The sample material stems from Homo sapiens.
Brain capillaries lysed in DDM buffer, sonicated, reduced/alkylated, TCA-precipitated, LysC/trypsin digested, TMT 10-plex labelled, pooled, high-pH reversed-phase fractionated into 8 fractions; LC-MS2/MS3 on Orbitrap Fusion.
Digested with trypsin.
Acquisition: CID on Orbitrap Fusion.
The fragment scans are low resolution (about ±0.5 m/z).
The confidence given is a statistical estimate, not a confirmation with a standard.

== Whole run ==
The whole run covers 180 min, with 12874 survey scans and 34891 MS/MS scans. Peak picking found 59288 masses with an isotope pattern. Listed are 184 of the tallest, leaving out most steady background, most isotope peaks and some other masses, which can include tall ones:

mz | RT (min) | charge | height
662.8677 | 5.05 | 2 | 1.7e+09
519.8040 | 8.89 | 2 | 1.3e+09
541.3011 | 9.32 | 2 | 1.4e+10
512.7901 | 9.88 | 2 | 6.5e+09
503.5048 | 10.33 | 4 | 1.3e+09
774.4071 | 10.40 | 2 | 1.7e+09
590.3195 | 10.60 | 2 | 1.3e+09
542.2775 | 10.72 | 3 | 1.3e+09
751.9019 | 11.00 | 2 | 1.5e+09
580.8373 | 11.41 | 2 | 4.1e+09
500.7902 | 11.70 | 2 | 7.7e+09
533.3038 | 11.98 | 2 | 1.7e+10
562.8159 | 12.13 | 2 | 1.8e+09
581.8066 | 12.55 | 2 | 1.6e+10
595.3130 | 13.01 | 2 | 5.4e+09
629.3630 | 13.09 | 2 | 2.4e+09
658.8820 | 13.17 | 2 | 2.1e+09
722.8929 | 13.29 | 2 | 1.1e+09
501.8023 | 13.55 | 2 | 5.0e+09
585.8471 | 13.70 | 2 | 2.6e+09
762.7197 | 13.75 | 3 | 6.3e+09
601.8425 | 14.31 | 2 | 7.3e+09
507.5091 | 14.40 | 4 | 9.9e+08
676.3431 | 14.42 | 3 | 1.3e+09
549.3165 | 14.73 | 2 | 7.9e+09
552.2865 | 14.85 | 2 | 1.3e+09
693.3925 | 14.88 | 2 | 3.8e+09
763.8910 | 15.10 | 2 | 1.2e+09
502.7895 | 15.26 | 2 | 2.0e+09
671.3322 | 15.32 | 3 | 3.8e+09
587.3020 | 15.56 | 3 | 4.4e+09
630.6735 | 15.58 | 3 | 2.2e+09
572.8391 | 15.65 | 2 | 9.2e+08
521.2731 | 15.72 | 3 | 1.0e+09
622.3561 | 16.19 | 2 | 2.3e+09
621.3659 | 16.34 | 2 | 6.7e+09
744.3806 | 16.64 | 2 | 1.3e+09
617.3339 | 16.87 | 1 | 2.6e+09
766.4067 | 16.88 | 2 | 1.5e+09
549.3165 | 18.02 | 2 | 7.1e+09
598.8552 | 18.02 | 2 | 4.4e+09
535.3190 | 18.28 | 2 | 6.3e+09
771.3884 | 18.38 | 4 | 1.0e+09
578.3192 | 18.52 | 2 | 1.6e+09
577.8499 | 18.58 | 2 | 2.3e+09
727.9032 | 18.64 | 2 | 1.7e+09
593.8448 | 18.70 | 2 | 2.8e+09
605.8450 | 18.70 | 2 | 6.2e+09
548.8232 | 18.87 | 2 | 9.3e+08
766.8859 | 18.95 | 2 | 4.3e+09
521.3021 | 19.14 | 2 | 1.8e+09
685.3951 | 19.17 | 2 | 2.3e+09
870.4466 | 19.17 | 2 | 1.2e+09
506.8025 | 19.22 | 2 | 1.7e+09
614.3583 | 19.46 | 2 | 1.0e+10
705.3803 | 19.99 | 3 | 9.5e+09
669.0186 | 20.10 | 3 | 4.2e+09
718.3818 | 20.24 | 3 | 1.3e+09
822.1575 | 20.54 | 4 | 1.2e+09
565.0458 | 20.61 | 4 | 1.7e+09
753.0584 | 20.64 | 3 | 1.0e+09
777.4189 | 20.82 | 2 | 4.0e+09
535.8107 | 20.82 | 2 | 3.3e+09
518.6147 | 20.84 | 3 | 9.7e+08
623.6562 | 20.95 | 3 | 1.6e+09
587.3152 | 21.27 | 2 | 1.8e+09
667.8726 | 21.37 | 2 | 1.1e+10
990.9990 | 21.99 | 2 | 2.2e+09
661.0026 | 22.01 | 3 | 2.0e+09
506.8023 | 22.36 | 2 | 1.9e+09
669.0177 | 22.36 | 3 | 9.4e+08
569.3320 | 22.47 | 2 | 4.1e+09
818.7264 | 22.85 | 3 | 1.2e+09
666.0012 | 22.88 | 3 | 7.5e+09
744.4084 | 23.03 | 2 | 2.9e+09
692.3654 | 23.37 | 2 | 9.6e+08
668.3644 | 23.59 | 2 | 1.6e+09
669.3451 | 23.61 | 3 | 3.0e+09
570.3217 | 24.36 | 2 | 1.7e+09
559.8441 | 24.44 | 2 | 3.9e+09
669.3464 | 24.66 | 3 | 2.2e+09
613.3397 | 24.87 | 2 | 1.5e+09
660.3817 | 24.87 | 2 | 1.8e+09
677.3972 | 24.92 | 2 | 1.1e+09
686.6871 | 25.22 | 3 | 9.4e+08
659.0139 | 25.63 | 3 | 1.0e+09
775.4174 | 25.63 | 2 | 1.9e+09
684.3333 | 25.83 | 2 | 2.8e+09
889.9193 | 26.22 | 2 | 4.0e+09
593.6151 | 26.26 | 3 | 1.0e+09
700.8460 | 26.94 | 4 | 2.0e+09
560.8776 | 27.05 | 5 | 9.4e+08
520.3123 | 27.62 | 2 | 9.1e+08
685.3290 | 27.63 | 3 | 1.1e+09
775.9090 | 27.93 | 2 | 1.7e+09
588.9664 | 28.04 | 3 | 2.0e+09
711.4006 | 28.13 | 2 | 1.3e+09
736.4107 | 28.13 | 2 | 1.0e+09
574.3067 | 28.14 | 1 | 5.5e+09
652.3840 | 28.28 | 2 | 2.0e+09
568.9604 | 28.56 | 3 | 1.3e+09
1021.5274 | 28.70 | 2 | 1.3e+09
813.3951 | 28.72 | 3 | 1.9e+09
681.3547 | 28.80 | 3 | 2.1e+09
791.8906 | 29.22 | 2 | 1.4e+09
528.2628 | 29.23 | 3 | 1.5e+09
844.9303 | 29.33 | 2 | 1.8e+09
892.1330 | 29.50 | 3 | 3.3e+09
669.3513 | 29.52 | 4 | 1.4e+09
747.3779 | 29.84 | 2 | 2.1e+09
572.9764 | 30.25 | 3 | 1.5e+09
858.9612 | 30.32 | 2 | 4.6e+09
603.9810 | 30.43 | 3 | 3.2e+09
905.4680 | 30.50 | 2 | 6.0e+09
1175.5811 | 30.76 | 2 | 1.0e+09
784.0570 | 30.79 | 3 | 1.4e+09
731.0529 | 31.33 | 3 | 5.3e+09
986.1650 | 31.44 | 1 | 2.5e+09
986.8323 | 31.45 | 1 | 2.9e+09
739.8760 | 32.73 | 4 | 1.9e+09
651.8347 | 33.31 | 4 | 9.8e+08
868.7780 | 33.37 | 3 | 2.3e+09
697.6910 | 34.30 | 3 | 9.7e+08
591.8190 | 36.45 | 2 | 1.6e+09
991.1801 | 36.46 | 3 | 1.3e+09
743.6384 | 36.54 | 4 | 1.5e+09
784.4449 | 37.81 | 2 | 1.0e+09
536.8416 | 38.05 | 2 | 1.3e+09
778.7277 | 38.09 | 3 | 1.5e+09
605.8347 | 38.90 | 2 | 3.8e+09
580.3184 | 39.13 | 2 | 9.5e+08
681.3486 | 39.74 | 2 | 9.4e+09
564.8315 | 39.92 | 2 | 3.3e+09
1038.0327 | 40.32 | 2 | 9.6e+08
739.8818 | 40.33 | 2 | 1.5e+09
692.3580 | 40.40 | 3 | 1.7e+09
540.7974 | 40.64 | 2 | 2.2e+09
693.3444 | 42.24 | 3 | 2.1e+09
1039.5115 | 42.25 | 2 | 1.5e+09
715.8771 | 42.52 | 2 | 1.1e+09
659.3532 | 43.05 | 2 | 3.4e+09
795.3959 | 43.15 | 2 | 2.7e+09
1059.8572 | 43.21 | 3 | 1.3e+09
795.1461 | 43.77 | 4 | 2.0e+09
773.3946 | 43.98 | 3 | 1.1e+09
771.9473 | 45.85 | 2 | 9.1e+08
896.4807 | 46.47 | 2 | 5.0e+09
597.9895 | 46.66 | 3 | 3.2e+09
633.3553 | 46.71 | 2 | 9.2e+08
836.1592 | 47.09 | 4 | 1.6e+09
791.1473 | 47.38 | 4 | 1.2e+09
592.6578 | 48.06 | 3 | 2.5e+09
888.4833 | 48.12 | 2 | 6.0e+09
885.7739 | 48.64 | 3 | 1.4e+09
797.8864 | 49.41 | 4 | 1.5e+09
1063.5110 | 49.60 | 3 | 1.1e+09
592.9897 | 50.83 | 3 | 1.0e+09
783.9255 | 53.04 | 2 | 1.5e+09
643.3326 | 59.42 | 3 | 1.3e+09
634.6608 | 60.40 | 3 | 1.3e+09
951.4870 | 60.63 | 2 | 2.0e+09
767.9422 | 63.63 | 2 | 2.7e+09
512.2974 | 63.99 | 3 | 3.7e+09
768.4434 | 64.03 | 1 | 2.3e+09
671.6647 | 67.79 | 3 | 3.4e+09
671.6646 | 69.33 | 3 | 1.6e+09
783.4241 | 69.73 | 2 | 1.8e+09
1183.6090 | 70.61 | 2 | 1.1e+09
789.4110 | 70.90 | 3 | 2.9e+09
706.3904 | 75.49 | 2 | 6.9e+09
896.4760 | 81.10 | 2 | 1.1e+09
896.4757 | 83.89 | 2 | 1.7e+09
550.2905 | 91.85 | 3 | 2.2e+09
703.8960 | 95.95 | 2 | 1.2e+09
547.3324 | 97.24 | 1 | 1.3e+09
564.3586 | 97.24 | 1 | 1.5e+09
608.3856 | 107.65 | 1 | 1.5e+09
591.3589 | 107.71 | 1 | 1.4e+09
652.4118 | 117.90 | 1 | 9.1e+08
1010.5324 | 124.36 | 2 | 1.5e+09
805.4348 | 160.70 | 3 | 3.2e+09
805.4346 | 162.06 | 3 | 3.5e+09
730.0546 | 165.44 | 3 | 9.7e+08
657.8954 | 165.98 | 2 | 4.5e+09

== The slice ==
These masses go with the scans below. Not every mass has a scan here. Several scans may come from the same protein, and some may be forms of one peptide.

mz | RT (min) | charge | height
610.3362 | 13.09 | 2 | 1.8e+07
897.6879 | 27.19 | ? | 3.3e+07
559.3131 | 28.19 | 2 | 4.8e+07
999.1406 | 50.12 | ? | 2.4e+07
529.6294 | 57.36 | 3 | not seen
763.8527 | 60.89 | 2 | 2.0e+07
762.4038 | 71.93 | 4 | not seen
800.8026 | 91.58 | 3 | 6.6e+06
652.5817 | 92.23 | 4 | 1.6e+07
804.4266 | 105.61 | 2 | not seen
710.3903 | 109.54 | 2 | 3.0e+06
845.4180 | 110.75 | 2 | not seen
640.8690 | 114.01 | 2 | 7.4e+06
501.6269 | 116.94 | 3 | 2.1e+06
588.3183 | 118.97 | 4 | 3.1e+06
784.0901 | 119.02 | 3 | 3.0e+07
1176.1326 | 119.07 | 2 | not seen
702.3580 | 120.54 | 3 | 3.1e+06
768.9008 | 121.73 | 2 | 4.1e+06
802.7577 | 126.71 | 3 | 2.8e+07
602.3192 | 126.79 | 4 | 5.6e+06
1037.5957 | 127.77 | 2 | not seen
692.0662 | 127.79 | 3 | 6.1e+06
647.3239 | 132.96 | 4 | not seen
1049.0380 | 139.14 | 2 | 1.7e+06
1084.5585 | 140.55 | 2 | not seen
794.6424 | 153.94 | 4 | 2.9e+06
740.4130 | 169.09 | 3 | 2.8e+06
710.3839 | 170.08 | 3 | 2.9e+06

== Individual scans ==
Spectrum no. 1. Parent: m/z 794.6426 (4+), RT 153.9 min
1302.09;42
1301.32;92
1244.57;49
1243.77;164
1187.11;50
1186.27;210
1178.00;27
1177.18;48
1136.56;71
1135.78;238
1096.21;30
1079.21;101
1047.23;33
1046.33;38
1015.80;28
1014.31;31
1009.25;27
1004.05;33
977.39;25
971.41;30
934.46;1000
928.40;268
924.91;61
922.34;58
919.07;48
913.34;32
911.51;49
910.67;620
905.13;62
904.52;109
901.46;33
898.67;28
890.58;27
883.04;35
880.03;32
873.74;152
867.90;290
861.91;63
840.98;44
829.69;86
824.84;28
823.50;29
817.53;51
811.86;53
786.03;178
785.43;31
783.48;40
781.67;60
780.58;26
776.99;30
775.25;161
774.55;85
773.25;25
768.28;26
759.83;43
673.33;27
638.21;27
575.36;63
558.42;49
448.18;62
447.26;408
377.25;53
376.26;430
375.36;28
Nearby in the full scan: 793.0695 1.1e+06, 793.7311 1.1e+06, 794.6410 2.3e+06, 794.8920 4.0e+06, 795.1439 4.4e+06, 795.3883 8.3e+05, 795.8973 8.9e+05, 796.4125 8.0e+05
Annotated peaks: 376.26 (y1) | 447.26 (y2) | 575.36 (y3) | 786.03 (y12++) | 638.21 (b5) | 1046.33 (b9) | 1079.21 (b19++) | 1135.78 (b20++) | 1186.27 (b21++) | 1243.77 (b22++) | 1301.32 (b23++) | 867.90 (b23+++) | 910.67 (b24+++) | 904.52 (b24-H2O+++) | 829.69 (b22+++ or b15-H2O++) | 934.46 (y23+++ or b25+++) | 377.25 (y1 iso1) | 448.18 (y2 iso1)
Proposed peptides:
1) MDEYVASLHLPSFDAHLTELTDDQAK[+229.1629] - 99%

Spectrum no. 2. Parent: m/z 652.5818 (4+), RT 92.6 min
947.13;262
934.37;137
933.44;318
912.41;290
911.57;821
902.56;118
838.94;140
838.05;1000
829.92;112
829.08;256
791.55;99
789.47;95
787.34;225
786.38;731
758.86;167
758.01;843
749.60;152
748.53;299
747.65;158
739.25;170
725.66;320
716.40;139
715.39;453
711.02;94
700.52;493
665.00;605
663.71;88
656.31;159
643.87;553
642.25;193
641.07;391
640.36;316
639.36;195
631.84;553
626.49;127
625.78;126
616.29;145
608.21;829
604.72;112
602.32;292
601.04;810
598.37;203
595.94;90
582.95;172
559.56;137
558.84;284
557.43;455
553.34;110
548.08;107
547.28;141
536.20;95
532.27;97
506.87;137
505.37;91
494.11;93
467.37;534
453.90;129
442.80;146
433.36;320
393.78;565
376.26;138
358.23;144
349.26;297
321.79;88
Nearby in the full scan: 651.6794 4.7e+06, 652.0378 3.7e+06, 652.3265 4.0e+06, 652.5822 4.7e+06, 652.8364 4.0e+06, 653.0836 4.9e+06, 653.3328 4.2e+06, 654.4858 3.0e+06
Annotated peaks: 376.26 (y1) | 505.37 (y2) | 557.43 (y7++) | 601.04 (y8++) | 665.00 (y9++) | 700.52 (y10++) | 758.01 (y11++) | 838.05 (y12++) | 911.57 (y13++) | 608.21 (y13+++) | 947.13 (y14++) | 616.29 (b4) | 715.39 (b5) | 786.38 (b6) | 933.44 (b7) | 604.72 (b9++) | 640.36 (b10++) | 598.37 (b4-H2O) | 358.23 (y1-H2O or b5++) | 467.37 (y10+++ or b7++) | 716.40 (b5 iso1) | 787.34 (b6 iso1) | 934.37 (b7 iso1)
Proposed peptides:
1) [+229.1629]-DVATVAFC[+57.0215]DAQSTQEIHEK[+229.1629] - 99%

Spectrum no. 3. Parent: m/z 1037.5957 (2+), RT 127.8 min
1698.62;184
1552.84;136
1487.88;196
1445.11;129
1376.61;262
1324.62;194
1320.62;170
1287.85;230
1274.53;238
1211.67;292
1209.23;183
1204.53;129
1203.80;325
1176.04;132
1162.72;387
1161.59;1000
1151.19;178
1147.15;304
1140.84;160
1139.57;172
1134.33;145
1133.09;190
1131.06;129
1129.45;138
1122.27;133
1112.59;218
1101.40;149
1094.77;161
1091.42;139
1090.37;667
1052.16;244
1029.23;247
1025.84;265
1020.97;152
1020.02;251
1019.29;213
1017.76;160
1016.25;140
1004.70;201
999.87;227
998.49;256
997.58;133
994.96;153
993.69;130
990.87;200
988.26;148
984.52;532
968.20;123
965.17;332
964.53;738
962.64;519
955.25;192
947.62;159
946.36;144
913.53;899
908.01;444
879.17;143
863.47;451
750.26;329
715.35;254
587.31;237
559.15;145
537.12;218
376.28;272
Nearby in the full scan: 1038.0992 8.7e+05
Annotated peaks: 376.28 (y1) | 715.35 (y4) | 913.53 (y6) | 984.52 (y7) | 1112.59 (y8) | 1211.67 (y9) | 1324.62 (y10) | 1487.88 (y11) | 587.31 (b3) | 750.26 (b4) | 863.47 (b5) | 962.64 (b6) | 1161.59 (b8) | 559.15 (a3) | 1162.72 (b8 iso1)
Proposed peptides:
1) [+229.1629]-EEVYIVQAPTPEIK[+229.1629] - 99%

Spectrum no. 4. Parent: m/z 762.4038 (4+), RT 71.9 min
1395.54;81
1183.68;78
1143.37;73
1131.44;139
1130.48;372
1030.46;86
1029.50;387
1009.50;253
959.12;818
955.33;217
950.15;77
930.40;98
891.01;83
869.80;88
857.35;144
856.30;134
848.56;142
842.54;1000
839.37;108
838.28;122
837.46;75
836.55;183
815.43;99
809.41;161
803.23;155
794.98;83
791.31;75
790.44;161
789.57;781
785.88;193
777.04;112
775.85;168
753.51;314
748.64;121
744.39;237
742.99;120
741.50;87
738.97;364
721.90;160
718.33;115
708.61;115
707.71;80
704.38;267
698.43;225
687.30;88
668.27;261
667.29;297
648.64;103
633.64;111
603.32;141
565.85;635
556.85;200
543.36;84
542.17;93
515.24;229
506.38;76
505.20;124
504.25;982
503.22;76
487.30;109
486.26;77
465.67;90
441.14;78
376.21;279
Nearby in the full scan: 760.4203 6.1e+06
Annotated peaks: 376.21 (y1) | 504.25 (y2) | 603.32 (y3) | 704.38 (y4) | 738.97 (y12++) | 803.23 (y13++) | 959.12 (y16++) | 1009.50 (y17++) | 1143.37 (y20++) | 930.40 (b7) | 1029.50 (b8) | 1130.48 (b9) | 565.85 (b9++) | 721.90 (b12++) | 785.88 (b13++) | 869.80 (b15++) | 486.26 (y2-H2O) | 487.30 (y2-NH3) | 950.15 (y16-H2O++) | 744.39 (b5-H2O) | 515.24 (b3-H2O or b8++) | 1030.46 (b8 iso1) | 1131.44 (b9 iso1)
Proposed peptides:
1) [+229.1629]-DSTQTPAVTPQSQPATTDSTVTVQK[+229.1629] - 90%

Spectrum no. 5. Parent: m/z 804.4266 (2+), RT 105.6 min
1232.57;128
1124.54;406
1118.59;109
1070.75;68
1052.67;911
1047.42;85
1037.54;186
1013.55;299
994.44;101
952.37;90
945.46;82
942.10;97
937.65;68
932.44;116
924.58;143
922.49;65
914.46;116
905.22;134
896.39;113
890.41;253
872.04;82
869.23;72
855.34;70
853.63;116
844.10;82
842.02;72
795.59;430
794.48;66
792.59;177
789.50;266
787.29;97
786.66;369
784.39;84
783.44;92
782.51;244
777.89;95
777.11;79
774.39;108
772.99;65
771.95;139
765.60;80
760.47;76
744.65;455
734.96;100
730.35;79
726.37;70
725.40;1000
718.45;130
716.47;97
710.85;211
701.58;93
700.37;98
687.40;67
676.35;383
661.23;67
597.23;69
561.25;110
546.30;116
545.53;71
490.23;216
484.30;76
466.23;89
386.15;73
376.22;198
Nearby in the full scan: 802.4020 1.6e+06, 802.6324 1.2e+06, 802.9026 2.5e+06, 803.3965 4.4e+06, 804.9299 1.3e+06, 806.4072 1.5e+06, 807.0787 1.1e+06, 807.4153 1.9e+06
Annotated peaks: 376.22 (y1) | 490.23 (y2) | 561.25 (y3) | 676.35 (y4) | 789.50 (y5) | 890.41 (y6) | 1037.54 (y7) | 1124.54 (y8) | 725.40 (y11++) | 484.30 (b5) | 718.45 (b7) | 932.44 (b9) | 1047.42 (b10) | 1118.59 (b11) | 1232.57 (b12) | 466.23 (b5-H2O) | 700.37 (b7-H2O) | 914.46 (b9-H2O) | 795.59 (parent-H2O++)
Proposed peptides:
1) SAPDISFTIDANK[+229.1629] - 99%

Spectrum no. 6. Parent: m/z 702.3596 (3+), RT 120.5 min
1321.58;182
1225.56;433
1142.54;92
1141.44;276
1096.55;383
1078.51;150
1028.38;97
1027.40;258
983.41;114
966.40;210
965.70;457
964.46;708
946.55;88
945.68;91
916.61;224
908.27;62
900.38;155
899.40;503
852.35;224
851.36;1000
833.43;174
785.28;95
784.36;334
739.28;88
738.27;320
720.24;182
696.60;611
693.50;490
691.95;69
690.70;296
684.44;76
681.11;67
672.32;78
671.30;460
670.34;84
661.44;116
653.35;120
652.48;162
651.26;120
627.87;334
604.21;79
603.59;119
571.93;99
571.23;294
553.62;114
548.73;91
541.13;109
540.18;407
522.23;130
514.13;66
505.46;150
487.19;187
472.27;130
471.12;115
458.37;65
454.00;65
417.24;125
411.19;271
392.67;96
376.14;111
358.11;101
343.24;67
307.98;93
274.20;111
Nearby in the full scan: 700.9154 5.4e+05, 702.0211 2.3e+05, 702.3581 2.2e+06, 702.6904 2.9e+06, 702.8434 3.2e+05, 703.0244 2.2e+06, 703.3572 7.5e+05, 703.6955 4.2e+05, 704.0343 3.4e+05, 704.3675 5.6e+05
Annotated peaks: 274.20 (y2) | 411.19 (y3) | 540.18 (y4) | 671.30 (y5) | 784.36 (y6) | 392.67 (y6++) | 899.40 (y7) | 1027.40 (y8) | 514.13 (y8++) | 343.24 (y8+++) | 1141.44 (y9) | 571.23 (y9++) | 627.87 (y10++) | 684.44 (y11++) | 522.23 (b2) | 651.26 (b3) | 738.27 (b4) | 851.36 (b5) | 964.46 (b6) | 1078.51 (b7) | 604.21 (b8++) | 1321.58 (b9) | 661.44 (b9++) | 916.61 (b13++) | 966.40 (b14++) | 720.24 (b4-H2O) | 833.43 (b5-H2O) | 652.48 (b9-H2O++) | 696.60 (parent-H2O+++) | 541.13 (y4 iso1) | 672.32 (y5 iso1) | 739.28 (b4 iso1) | 785.28 (y6 iso1) | 852.35 (b5 iso1) | 900.38 (y7 iso1) | 1028.38 (y8 iso1) | 1142.54 (y9 iso1)
Proposed peptides:
1) [+229.1629]-EYESILNQDLMEHVR - 99%

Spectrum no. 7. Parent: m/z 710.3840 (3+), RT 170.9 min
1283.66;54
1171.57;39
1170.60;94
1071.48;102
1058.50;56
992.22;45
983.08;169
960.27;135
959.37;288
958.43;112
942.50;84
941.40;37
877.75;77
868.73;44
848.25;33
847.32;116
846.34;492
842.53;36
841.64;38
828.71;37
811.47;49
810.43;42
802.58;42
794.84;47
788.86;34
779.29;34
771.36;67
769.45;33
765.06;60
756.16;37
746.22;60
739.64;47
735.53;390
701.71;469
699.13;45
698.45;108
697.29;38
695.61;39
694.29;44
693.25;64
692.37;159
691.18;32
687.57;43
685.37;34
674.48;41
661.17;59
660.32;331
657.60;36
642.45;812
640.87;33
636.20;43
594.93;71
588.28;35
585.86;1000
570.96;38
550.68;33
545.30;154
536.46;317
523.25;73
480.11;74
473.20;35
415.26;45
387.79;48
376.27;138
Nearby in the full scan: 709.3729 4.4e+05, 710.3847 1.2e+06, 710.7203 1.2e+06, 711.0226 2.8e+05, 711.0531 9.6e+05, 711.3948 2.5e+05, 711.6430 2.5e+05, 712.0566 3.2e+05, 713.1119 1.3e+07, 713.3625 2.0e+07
Annotated peaks: 376.27 (y1) | 1170.60 (y9) | 585.86 (y9++) | 735.53 (y12++) | 841.64 (y14++) | 545.30 (b3) | 660.32 (b4) | 959.37 (b7) | 536.46 (b8++) | 942.50 (y7-H2O) | 941.40 (b7-H2O) | 661.17 (b4 iso1) | 960.27 (b7 iso1) | 1171.57 (y9 iso1)
Proposed peptides:
1) [+229.1629]-SMPDAMPLPGVGEELK[+229.1629] - 65%
2) other - 35%

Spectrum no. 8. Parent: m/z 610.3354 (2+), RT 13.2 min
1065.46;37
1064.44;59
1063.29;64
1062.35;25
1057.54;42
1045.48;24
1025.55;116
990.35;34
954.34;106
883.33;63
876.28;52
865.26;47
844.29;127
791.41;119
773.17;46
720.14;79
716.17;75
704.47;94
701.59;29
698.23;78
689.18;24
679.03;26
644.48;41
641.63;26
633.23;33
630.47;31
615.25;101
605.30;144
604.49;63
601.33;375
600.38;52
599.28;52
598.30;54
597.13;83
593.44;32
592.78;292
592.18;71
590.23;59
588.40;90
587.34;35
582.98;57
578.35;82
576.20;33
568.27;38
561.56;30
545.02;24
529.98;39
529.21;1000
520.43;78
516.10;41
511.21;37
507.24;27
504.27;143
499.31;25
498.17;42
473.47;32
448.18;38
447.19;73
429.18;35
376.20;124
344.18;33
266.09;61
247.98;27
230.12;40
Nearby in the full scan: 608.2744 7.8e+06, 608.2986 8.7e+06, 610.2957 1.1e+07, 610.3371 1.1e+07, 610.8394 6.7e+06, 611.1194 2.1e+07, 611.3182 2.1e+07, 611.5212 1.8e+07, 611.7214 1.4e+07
Annotated peaks: 376.20 (y1) | 447.19 (y2) | 504.27 (y3) | 605.30 (y4) | 704.47 (y5) | 791.41 (y6) | 954.34 (y7) | 1025.55 (y8) | 266.09 (b3) | 516.10 (b5) | 615.25 (b6) | 716.17 (b7) | 844.29 (b9) | 587.34 (y4-H2O) | 247.98 (b3-H2O) | 498.17 (b5-H2O) | 597.13 (b6-H2O) | 698.23 (b7-H2O) | 601.33 (parent-H2O++)
Proposed peptides:
1) GHAYSVTGAK[+229.1629] - 99%

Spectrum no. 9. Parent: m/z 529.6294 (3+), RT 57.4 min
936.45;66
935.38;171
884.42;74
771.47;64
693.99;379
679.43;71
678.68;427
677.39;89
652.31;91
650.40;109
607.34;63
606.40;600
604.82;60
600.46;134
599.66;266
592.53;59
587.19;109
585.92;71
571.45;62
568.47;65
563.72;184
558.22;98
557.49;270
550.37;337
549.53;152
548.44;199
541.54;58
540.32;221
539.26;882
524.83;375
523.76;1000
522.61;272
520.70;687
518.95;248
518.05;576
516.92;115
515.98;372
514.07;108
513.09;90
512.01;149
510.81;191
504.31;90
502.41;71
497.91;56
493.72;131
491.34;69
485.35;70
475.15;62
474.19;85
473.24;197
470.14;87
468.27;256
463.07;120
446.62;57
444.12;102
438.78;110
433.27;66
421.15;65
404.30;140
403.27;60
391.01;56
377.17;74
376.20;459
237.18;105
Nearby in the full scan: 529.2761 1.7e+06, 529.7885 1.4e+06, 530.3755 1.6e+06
Annotated peaks: 376.20 (y1) | 539.26 (y2) | 652.31 (y3) | 237.18 (b2) | 404.30 (b7++) | 935.38 (b8) | 468.27 (b8++) | 606.40 (b10++) | 515.98 (b9-H2O++) | 523.76 (parent-H2O+++) | 377.17 (y1 iso1) | 540.32 (y2 iso1) | 936.45 (b8 iso1)
Proposed peptides:
1) HVQELAEQLYK[+229.1629] - 99%

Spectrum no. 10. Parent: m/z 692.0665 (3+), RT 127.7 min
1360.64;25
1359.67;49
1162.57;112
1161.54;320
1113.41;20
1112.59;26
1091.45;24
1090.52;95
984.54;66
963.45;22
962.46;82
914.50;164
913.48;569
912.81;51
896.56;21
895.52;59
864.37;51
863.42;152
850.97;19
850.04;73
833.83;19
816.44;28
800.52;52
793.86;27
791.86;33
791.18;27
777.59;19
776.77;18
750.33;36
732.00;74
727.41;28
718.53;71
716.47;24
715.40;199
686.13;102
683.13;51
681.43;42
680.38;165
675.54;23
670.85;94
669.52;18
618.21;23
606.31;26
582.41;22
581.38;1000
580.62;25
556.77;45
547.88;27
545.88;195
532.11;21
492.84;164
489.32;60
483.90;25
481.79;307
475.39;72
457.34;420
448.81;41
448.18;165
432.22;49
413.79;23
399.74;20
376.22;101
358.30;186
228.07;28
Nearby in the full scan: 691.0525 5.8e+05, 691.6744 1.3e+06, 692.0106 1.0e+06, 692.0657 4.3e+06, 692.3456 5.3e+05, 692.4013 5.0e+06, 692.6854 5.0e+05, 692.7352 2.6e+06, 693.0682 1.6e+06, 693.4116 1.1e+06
Same neutral mass as scan 3, in a different charge state and at about the same time. Shared peaks include that scan's b5, b6, b8, y1, y4, y6, y7 and y8.
Annotated peaks: 376.22 (y1) | 489.32 (y2) | 618.21 (y3) | 715.40 (y4) | 816.44 (y5) | 913.48 (y6) | 457.34 (y6++) | 984.54 (y7) | 492.84 (y7++) | 1112.59 (y8) | 556.77 (y8++) | 606.31 (y9++) | 750.33 (b4) | 863.42 (b5) | 962.46 (b6) | 481.79 (b6++) | 1090.52 (b7) | 545.88 (b7++) | 1161.54 (b8) | 581.38 (b8++) | 1359.67 (b10) | 680.38 (b10++) | 895.52 (y6-H2O) | 547.88 (y8-H2O++) | 358.30 (y4++ or y1-H2O) | 686.13 (parent-H2O+++) | 716.47 (y4 iso1) | 864.37 (b5 iso1) | 914.50 (y6 iso1) | 963.45 (b6 iso1) | 1091.45 (b7 iso1) | 1113.41 (y8 iso1) | 1162.57 (b8 iso1) | 1360.64 (b10 iso1)
Proposed peptides:
1) [+229.1629]-EEVYIVQAPTPEIK[+229.1629] - 99%

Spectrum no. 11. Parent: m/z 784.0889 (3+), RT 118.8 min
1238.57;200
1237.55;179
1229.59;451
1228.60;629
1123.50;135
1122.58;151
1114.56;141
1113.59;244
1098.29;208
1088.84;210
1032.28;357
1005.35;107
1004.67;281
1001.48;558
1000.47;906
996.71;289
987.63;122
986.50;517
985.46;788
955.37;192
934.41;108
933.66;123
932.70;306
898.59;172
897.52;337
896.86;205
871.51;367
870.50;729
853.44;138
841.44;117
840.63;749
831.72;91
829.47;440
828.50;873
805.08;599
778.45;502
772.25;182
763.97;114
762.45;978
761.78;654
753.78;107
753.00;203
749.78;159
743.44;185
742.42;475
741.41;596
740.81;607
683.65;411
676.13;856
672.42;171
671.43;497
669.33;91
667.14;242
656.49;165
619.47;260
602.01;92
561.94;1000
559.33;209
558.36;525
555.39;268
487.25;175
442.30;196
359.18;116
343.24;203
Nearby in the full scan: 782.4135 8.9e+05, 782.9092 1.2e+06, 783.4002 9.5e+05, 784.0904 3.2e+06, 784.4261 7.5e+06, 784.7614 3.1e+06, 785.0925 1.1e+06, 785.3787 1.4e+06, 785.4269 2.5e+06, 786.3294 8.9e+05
Annotated peaks: 359.18 (y3) | 487.25 (y4) | 558.36 (y5) | 671.43 (y6) | 742.42 (y7) | 870.50 (y8) | 985.46 (y9) | 1122.58 (y10) | 561.94 (y10++) | 1237.55 (y11) | 619.47 (y11++) | 676.13 (y12++) | 761.78 (y14++) | 955.37 (y18++) | 1004.67 (y19++) | 343.24 (b1) | 442.30 (b2) | 555.39 (b3) | 656.49 (b4) | 828.50 (b6) | 1000.47 (b8) | 1113.59 (b9) | 1228.60 (b10) | 683.65 (b11++) | 740.81 (b12++) | 805.08 (b13++) | 840.63 (b14++) | 896.86 (b15++) | 932.70 (b16++) | 996.71 (b17++) | 1032.28 (b18++) | 1088.84 (b19++) | 853.44 (y8-NH3) | 753.00 (y14-H2O++) | 778.45 (parent-H2O+++) | 559.33 (y5 iso1) | 672.42 (y6 iso1) | 743.44 (y7 iso1) | 829.47 (b6 iso1) | 871.51 (y8 iso1) | 986.50 (y9 iso1) | 1001.48 (b8 iso1) | 1114.56 (b9 iso1) | 1123.50 (y10 iso1) | 1229.59 (b10 iso1)
Proposed peptides:
1) [+229.1629]-IVITGDGDIDHDQALAQAIR - 99%

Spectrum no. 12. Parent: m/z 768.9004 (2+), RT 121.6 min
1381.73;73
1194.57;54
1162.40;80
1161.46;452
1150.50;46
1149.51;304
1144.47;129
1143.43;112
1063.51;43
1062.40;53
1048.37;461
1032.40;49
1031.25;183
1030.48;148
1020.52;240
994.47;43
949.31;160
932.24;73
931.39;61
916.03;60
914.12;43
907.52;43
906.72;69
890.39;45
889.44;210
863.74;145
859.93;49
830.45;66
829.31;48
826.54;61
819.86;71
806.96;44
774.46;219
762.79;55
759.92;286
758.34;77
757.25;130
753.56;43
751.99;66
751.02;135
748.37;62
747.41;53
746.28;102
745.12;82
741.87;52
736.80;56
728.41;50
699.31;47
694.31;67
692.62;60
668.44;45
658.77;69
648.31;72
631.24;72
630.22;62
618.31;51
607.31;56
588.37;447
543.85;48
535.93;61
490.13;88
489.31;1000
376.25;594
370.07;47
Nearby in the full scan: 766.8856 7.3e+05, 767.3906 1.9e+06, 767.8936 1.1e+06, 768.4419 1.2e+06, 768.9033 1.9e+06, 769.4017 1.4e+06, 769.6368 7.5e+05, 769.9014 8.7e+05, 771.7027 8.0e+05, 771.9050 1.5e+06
Annotated peaks: 376.25 (y1) | 489.31 (y2) | 588.37 (y3) | 774.46 (y4) | 889.44 (y5) | 1020.52 (y6) | 1149.51 (y7) | 668.44 (y9++) | 648.31 (b6) | 949.31 (b8) | 1048.37 (b9) | 1161.46 (b10) | 370.07 (b4-H2O) | 630.22 (b6-H2O) | 631.24 (b6-NH3) | 745.12 (b7-H2O) | 746.28 (b7-NH3) | 931.39 (b8-H2O) | 932.24 (b8-NH3) | 1030.48 (b9-H2O) | 1143.43 (b10-H2O) | 1144.47 (b10-NH3) | 759.92 (parent-H2O++) | 490.13 (y2 iso1) | 747.41 (b7-NH3 iso1) | 890.39 (y5 iso1) | 1150.50 (y7 iso1) | 1162.40 (b10 iso1)
Proposed peptides:
1) SNSVEMDWVLK[+229.1629] - 99%

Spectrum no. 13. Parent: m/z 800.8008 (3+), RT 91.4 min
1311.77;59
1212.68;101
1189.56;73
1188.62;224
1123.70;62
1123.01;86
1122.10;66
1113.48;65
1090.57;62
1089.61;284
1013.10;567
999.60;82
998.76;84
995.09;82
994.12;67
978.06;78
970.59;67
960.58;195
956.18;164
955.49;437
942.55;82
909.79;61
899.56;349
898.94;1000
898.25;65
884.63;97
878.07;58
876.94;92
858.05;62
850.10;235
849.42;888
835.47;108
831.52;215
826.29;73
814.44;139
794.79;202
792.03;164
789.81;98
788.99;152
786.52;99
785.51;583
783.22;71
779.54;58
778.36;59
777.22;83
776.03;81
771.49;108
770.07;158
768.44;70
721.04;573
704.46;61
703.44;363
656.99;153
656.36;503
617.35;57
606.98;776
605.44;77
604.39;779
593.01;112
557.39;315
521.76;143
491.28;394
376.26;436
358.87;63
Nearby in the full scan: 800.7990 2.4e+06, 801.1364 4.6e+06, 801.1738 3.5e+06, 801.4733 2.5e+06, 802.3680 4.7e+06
Annotated peaks: 376.26 (y1) | 491.28 (y2) | 604.39 (y3) | 703.44 (y4) | 831.52 (y5) | 960.58 (y6) | 1089.61 (y7) | 1188.62 (y8) | 358.87 (b2++) | 521.76 (b5++) | 557.39 (b6++) | 1212.68 (b7) | 606.98 (b7++) | 1311.77 (b8) | 656.36 (b8++) | 721.04 (b9++) | 849.42 (b11++) | 898.94 (b12++) | 955.49 (b13++) | 1013.10 (b14++) | 814.44 (y5-NH3) | 942.55 (y6-H2O) | 785.51 (a3 or b10++) | 605.44 (y3 iso1) | 704.46 (y4 iso1) | 1090.57 (y7 iso1) | 1189.56 (y8 iso1)
Proposed peptides:
1) [+229.1629]-K[+229.1629]EPTQAVVEEQVLDK[+229.1629] - 99%

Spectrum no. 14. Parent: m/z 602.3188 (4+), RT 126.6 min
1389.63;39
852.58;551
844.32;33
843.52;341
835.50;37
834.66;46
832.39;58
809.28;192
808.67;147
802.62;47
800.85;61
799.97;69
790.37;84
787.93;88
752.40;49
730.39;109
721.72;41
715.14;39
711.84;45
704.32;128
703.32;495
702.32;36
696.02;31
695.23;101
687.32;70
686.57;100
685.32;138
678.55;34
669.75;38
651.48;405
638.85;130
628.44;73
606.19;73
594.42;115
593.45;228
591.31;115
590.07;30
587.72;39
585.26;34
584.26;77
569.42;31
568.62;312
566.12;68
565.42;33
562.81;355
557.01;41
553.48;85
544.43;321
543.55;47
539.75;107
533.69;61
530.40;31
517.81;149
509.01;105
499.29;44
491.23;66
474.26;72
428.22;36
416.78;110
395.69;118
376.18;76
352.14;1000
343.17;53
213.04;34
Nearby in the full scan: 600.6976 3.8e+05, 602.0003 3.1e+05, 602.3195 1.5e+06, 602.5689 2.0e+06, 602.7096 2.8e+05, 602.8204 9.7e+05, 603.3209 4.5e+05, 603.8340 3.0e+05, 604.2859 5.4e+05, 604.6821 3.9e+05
Annotated peaks: 376.18 (y1) | 491.23 (y2) | 606.19 (y3) | 703.32 (y4) | 352.14 (y4++) | 790.37 (y5) | 395.69 (y5++) | 651.48 (y10++) | 730.39 (y12++) | 787.93 (y13++) | 428.22 (b2) | 499.29 (b3) | 628.44 (b4) | 685.32 (b5) | 832.39 (b6) | 416.78 (b6++) | 517.81 (b8++) | 553.48 (b9++) | 638.85 (b11++) | 1389.63 (b12) | 695.23 (b12++) | 752.40 (b13++) | 809.28 (b14++) | 852.58 (b15++) | 544.43 (b9-H2O++) | 799.97 (b14-H2O++) | 843.52 (b15-H2O++) | 686.57 (b12-H2O++ or y11++) | 704.32 (y4 iso1)
Proposed peptides:
1) [+229.1629]-VVAEGFDSANGINISPDDK[+229.1629] - 99%

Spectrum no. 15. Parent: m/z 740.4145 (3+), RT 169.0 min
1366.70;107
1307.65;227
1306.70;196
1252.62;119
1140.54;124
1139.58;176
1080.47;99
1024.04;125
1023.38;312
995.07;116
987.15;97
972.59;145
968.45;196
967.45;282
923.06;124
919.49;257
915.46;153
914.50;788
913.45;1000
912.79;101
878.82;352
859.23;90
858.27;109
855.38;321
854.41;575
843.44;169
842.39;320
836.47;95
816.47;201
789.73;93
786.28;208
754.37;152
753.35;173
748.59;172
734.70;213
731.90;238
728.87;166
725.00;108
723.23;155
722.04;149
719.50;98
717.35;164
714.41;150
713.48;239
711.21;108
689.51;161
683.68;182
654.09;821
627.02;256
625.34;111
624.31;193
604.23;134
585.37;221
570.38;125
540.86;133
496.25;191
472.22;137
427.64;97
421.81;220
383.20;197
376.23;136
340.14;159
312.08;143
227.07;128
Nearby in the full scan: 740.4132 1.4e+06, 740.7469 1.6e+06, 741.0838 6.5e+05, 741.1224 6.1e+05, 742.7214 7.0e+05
Annotated peaks: 312.08 (y2) | 383.20 (y3) | 496.25 (y4) | 624.31 (y5) | 753.35 (y6) | 854.41 (y7) | 967.45 (y8) | 1080.47 (y9) | 540.86 (y9++) | 1306.70 (y11) | 654.09 (y11++) | 689.51 (y12++) | 472.22 (b2) | 585.37 (b3) | 713.48 (b4) | 842.39 (b5) | 913.45 (b6) | 1139.58 (b8) | 570.38 (b8++) | 1252.62 (b9) | 627.02 (b9++) | 683.68 (b10++) | 919.49 (b14++) | 1023.38 (b16++) | 725.00 (b11-H2O++) | 734.70 (parent-H2O+++) | 843.44 (b5 iso1) | 855.38 (y7 iso1) | 968.45 (y8 iso1) | 1140.54 (b8 iso1)
Proposed peptides:
1) [+229.1629]-EILQEAPELITEQLAHR - 99%

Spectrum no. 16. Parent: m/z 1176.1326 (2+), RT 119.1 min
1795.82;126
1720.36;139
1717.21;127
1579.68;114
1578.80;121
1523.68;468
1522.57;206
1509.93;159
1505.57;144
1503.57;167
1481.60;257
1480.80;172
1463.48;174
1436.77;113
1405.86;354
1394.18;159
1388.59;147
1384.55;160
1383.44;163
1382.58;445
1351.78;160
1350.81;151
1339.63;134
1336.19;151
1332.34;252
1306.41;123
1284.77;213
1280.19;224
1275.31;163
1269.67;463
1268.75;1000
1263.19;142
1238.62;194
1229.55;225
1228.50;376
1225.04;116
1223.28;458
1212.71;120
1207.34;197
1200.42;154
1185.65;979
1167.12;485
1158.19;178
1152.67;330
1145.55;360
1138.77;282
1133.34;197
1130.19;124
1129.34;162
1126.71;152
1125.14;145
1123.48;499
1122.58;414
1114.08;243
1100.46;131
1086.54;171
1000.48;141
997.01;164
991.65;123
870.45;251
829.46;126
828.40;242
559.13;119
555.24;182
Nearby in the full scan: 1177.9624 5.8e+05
Annotated peaks: 870.45 (y8) | 1122.58 (y10) | 1350.81 (y12) | 1522.57 (y14) | 1795.82 (y17) | 555.24 (b3) | 828.40 (b6) | 1000.48 (b8) | 1228.50 (b10) | 1480.80 (b12) | 1505.57 (y14-NH3) | 829.46 (b6 iso1) | 1229.55 (b10 iso1) | 1351.78 (y12 iso1)
Proposed peptides:
1) [+229.1629]-IVITGDGDIDHDQALAQAIR as its M+1 isotope - 60%
2) other - 40%

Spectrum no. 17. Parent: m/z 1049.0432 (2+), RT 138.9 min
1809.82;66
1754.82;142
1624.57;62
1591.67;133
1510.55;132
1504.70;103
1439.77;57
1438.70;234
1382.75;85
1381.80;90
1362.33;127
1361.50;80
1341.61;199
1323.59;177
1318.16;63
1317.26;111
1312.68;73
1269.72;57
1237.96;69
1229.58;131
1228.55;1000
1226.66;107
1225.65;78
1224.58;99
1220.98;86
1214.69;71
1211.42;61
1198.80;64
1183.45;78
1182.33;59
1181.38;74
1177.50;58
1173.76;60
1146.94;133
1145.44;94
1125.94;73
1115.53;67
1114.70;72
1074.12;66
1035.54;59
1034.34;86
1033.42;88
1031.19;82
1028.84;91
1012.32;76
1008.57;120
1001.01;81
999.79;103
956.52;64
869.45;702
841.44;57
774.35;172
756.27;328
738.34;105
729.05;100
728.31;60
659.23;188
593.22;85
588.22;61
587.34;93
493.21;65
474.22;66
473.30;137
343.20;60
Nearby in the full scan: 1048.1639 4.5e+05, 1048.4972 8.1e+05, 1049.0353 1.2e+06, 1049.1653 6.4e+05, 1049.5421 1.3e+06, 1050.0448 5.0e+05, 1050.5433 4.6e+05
Annotated peaks: 659.23 (y5) | 774.35 (y6) | 1228.55 (y10) | 1341.61 (y11) | 1504.70 (y12) | 1591.67 (y13) | 1754.82 (y14) | 343.20 (b1) | 593.22 (b3) | 756.27 (b4) | 869.45 (b5) | 1323.59 (b9) | 1438.70 (b10) | 1809.82 (b13) | 493.21 (y8-H2O++) | 1211.42 (y10-NH3) | 738.34 (b4-H2O) | 728.31 (a4) | 841.44 (a5) | 1229.58 (y10 iso1) | 1439.77 (b10 iso1)
Proposed peptides:
1) [+229.1629]-LYSYIPQNDDELELR - 99%

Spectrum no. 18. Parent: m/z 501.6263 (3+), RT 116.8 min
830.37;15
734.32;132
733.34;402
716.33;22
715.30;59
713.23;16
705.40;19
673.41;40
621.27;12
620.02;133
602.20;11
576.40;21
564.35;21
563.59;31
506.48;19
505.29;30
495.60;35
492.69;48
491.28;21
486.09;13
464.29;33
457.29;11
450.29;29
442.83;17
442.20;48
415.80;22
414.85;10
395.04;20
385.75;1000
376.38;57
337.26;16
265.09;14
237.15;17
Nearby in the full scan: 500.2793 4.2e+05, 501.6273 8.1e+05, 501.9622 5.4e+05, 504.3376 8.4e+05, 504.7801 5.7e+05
Annotated peaks: 376.38 (y1) | 505.29 (y2) | 576.40 (y3) | 673.41 (y4) | 385.75 (y5++) | 442.20 (y6++) | 563.59 (y8++) | 620.02 (y9++) | 733.34 (b6) | 415.80 (b7++) | 464.29 (b8++) | 715.30 (b6-H2O) | 716.33 (b6-H2O iso1) | 734.32 (b6 iso1)
Proposed peptides:
1) TYIELLPPAEK[+229.1629] - 99%

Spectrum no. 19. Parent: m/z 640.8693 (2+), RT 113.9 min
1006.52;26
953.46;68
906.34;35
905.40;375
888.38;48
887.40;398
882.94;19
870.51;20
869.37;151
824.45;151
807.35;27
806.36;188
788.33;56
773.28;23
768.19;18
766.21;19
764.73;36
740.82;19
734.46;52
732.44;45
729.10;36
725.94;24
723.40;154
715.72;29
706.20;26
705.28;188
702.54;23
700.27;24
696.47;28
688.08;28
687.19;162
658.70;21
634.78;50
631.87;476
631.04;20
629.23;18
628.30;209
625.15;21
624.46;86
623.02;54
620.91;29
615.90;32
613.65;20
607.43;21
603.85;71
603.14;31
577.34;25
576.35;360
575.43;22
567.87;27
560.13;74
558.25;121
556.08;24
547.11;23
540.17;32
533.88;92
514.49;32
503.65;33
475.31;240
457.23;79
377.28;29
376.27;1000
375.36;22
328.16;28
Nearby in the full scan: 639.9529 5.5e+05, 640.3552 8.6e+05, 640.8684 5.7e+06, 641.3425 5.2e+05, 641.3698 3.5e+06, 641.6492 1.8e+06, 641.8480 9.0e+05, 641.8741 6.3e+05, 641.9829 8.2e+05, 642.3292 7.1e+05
Annotated peaks: 376.27 (y1) | 475.31 (y2) | 576.35 (y3) | 723.40 (y4) | 824.45 (y5) | 953.46 (y6) | 533.88 (y7++) | 328.16 (b3) | 457.23 (b4) | 558.25 (b5) | 705.28 (b6) | 806.36 (b7) | 905.40 (b8) | 540.17 (b5-H2O) | 687.19 (b6-H2O) | 788.33 (b7-H2O) | 887.40 (b8-H2O) | 631.87 (parent-H2O++) | 377.28 (y1 iso1) | 577.34 (y3 iso1) | 688.08 (b6-H2O iso1) | 706.20 (b6 iso1) | 888.38 (b8-H2O iso1) | 906.34 (b8 iso1)
Proposed peptides:
1) DVLETFTVK[+229.1629] - 99%

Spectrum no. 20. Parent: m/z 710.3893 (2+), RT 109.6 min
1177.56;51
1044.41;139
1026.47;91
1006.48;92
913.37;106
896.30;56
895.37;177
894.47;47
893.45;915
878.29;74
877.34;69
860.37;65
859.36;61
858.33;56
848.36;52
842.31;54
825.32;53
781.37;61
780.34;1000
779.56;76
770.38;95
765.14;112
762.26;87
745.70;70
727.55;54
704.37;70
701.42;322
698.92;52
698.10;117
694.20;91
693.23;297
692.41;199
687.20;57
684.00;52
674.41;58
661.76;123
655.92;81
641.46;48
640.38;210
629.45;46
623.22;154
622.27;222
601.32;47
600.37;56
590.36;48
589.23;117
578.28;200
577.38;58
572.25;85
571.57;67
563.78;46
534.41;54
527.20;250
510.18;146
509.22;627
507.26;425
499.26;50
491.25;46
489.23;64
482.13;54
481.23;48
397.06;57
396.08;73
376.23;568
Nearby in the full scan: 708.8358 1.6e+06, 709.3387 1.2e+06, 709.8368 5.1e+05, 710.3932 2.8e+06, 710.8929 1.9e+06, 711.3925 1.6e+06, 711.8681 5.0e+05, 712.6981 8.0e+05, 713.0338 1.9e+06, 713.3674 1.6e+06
Annotated peaks: 376.23 (y1) | 507.26 (y2) | 578.28 (y3) | 693.23 (y4) | 780.34 (y5) | 893.45 (y6) | 1006.48 (y7) | 1177.56 (y9) | 589.23 (y9++) | 527.20 (b5) | 640.38 (b6) | 842.31 (b8) | 913.37 (b9) | 1044.41 (b10) | 489.23 (y2-H2O) | 762.26 (y5-H2O) | 396.08 (b4-H2O) | 509.22 (b5-H2O) | 622.27 (b6-H2O) | 825.32 (b8-NH3) | 895.37 (b9-H2O) | 1026.47 (b10-H2O) | 499.26 (a5) | 701.42 (parent-H2O++) | 641.46 (b6 iso1) | 694.20 (y4 iso1) | 781.37 (y5 iso1) | 894.47 (y6 iso1)
Proposed peptides:
1) EIGNIISDAMK[+229.1629] - 99%

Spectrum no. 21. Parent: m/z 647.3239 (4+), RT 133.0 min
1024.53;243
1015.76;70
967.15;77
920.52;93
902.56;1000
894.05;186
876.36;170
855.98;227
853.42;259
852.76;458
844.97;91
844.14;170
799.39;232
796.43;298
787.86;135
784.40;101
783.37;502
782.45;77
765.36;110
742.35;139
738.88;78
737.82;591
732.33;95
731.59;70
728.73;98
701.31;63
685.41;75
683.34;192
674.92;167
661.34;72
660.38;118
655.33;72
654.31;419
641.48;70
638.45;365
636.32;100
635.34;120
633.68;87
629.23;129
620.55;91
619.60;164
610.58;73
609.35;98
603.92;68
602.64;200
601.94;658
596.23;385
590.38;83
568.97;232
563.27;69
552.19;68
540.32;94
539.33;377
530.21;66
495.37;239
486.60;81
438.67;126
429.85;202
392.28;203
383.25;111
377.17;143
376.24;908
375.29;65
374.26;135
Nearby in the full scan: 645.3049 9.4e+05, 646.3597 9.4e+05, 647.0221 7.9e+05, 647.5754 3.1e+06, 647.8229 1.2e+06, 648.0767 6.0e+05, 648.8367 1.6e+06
Annotated peaks: 376.24 (y1) | 539.33 (y2) | 654.31 (y3) | 783.37 (y4) | 392.28 (y4++) | 685.41 (y9++) | 742.35 (y10++) | 799.39 (y11++) | 855.98 (y12++) | 920.52 (y13++) | 660.38 (b4) | 876.36 (b6) | 609.35 (b9++) | 674.92 (b10++) | 796.43 (b12++) | 852.76 (b13++) | 902.56 (b14++) | 967.15 (b15++) | 1024.53 (b16++) | 765.36 (y4-H2O) | 377.17 (y1 iso1) | 540.32 (y2 iso1) | 655.33 (y3 iso1) | 784.40 (y4 iso1)
Proposed peptides:
1) [+229.1629]-TSQNSELNNMQDLVEDYK[+229.1629] - 99%

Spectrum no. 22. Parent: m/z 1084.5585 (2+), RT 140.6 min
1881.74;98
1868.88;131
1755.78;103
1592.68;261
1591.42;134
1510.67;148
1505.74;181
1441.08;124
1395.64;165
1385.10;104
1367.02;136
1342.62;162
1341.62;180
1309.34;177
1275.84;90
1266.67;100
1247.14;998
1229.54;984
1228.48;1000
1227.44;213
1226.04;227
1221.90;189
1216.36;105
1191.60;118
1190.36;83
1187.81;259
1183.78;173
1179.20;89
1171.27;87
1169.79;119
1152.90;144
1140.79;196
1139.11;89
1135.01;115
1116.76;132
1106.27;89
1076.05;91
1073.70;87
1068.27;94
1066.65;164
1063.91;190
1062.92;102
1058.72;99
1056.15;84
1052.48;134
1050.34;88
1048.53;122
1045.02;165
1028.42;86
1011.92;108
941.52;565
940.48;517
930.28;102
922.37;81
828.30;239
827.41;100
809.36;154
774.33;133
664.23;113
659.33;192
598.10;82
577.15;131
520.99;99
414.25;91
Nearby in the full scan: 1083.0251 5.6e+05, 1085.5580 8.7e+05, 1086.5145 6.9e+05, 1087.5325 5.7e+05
Relative to scan 17, this peptide measures about 71.03 Da heavier. Shared peaks include scan 17's y5, y6, y10 and y11. Moved by the same mass: that scan's b1 to 414.25 (b2 here), b3 to 664.23 (b4 here), b4 to 827.41 (b5 here), b5 to 940.48 (b6 here).
Annotated peaks: 659.33 (y5) | 774.33 (y6) | 1228.48 (y10) | 1341.62 (y11) | 414.25 (b2) | 577.15 (b3) | 664.23 (b4) | 827.41 (b5) | 940.48 (b6) | 809.36 (b5-H2O) | 922.37 (b6-H2O) | 1342.62 (y11 iso1)
Proposed peptides:
1) [+229.1629]-ALYSYIPQNDDELELR - 90%

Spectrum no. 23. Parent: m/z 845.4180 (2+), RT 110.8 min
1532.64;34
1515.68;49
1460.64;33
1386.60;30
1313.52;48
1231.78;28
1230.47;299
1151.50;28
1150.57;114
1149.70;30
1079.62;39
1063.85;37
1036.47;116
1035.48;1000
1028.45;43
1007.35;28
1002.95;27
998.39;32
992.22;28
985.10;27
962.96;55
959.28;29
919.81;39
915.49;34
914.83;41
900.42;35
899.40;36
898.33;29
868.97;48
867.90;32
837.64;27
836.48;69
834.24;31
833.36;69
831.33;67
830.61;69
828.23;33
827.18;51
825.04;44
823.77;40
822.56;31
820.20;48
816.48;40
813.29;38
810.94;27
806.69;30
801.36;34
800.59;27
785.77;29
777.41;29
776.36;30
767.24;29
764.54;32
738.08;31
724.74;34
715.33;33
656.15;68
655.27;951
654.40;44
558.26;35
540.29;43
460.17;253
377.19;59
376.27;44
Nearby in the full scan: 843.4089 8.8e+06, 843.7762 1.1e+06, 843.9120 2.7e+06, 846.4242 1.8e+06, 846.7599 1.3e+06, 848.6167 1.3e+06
Annotated peaks: 460.17 (y4) | 1035.48 (y9) | 1150.57 (y10) | 1313.52 (y11) | 377.19 (b1) | 540.29 (b2) | 655.27 (b3) | 915.49 (b5) | 1028.45 (b6) | 1230.47 (b8) | 1386.60 (b10) | 1515.68 (b11) | 836.48 (parent-H2O++) | 656.15 (b3 iso1) | 1036.47 (y9 iso1) | 1151.50 (y10 iso1)
Proposed peptides:
1) [+229.1629]-FYDPYLSDGVER - 99%

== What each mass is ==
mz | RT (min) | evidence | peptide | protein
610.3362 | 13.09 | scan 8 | GHAYSVTGAK[+229.1629] | CAPN1
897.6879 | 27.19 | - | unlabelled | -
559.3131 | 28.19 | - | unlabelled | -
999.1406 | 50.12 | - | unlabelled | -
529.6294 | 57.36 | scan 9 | HVQELAEQLYK[+229.1629] | SBF1
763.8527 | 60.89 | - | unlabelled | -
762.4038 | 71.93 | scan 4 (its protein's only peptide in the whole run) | [+229.1629]-DSTQTPAVTPQSQPATTDSTVTVQK[+229.1629] | CPT2 (rests on one peptide)
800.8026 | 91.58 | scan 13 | [+229.1629]-K[+229.1629]EPTQAVVEEQVLDK[+229.1629] | EPB41L2
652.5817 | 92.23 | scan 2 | [+229.1629]-DVATVAFC[+57.0215]DAQSTQEIHEK[+229.1629] | CTBP1
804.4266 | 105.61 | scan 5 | SAPDISFTIDANK[+229.1629] | DTNA
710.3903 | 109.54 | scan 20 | EIGNIISDAMK[+229.1629] | HSPD1
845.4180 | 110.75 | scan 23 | [+229.1629]-FYDPYLSDGVER | CTBP1
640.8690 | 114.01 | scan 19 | DVLETFTVK[+229.1629] | CD9
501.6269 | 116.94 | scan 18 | TYIELLPPAEK[+229.1629] | SORBS1
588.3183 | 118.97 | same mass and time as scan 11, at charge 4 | [+229.1629]-IVITGDGDIDHDQALAQAIR | EPB41L2
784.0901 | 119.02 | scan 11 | [+229.1629]-IVITGDGDIDHDQALAQAIR | EPB41L2
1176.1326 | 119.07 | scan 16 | [+229.1629]-IVITGDGDIDHDQALAQAIR as its M+1 isotope (uncertain) | EPB41L2, if the peptide is right
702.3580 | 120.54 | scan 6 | [+229.1629]-EYESILNQDLMEHVR | MCF2L
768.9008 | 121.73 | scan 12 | SNSVEMDWVLK[+229.1629] | HNRNPH2
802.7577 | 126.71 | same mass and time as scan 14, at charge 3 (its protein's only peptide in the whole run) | [+229.1629]-VVAEGFDSANGINISPDDK[+229.1629] | PON2 (rests on one peptide)
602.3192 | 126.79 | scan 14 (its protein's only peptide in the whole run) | [+229.1629]-VVAEGFDSANGINISPDDK[+229.1629] | PON2 (rests on one peptide)
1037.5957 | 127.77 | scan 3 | [+229.1629]-EEVYIVQAPTPEIK[+229.1629] | MCF2L
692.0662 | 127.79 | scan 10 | [+229.1629]-EEVYIVQAPTPEIK[+229.1629] | MCF2L
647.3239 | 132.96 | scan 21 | [+229.1629]-TSQNSELNNMQDLVEDYK[+229.1629] | KRT2 (or a close relative), a contaminant
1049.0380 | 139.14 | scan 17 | [+229.1629]-LYSYIPQNDDELELR | SORBS1
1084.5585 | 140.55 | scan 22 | [+229.1629]-ALYSYIPQNDDELELR | SORBS1
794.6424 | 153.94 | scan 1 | MDEYVASLHLPSFDAHLTELTDDQAK[+229.1629] | AHCYL1
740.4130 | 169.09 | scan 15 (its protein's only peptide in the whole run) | [+229.1629]-EILQEAPELITEQLAHR | PRUNE2 (rests on one peptide)
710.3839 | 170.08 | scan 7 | [+229.1629]-SMPDAMPLPGVGEELK[+229.1629] (uncertain) | AHCYL1, if the peptide is right

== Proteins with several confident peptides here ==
- Scans 2 and 23: 2 peptides of C-terminal-binding protein 1 (CTBP1, Q13363). These scans cover residues 47-65 and 202-213 of its 440 residues.
- Scans 3, 6 and 10: 2 peptides of Guanine nucleotide exchange factor DBS (MCF2L, O15068). These scans cover residues 520-534 and 920-933 of its 1137 residues.
- Scans 11 and 13: 2 peptides of Band 4.1-like protein 2 (EPB41L2, O43491). These scans cover residues 100-114 and 958-977 of its 1005 residues. Scan 16 may belong here too.
- Scans 17, 18 and 22: 3 peptides of Sorbin and SH3 domain-containing protein 1 (SORBS1, Q9BX66). These scans cover residues 845-855 and 1238-1253 of its 1292 residues.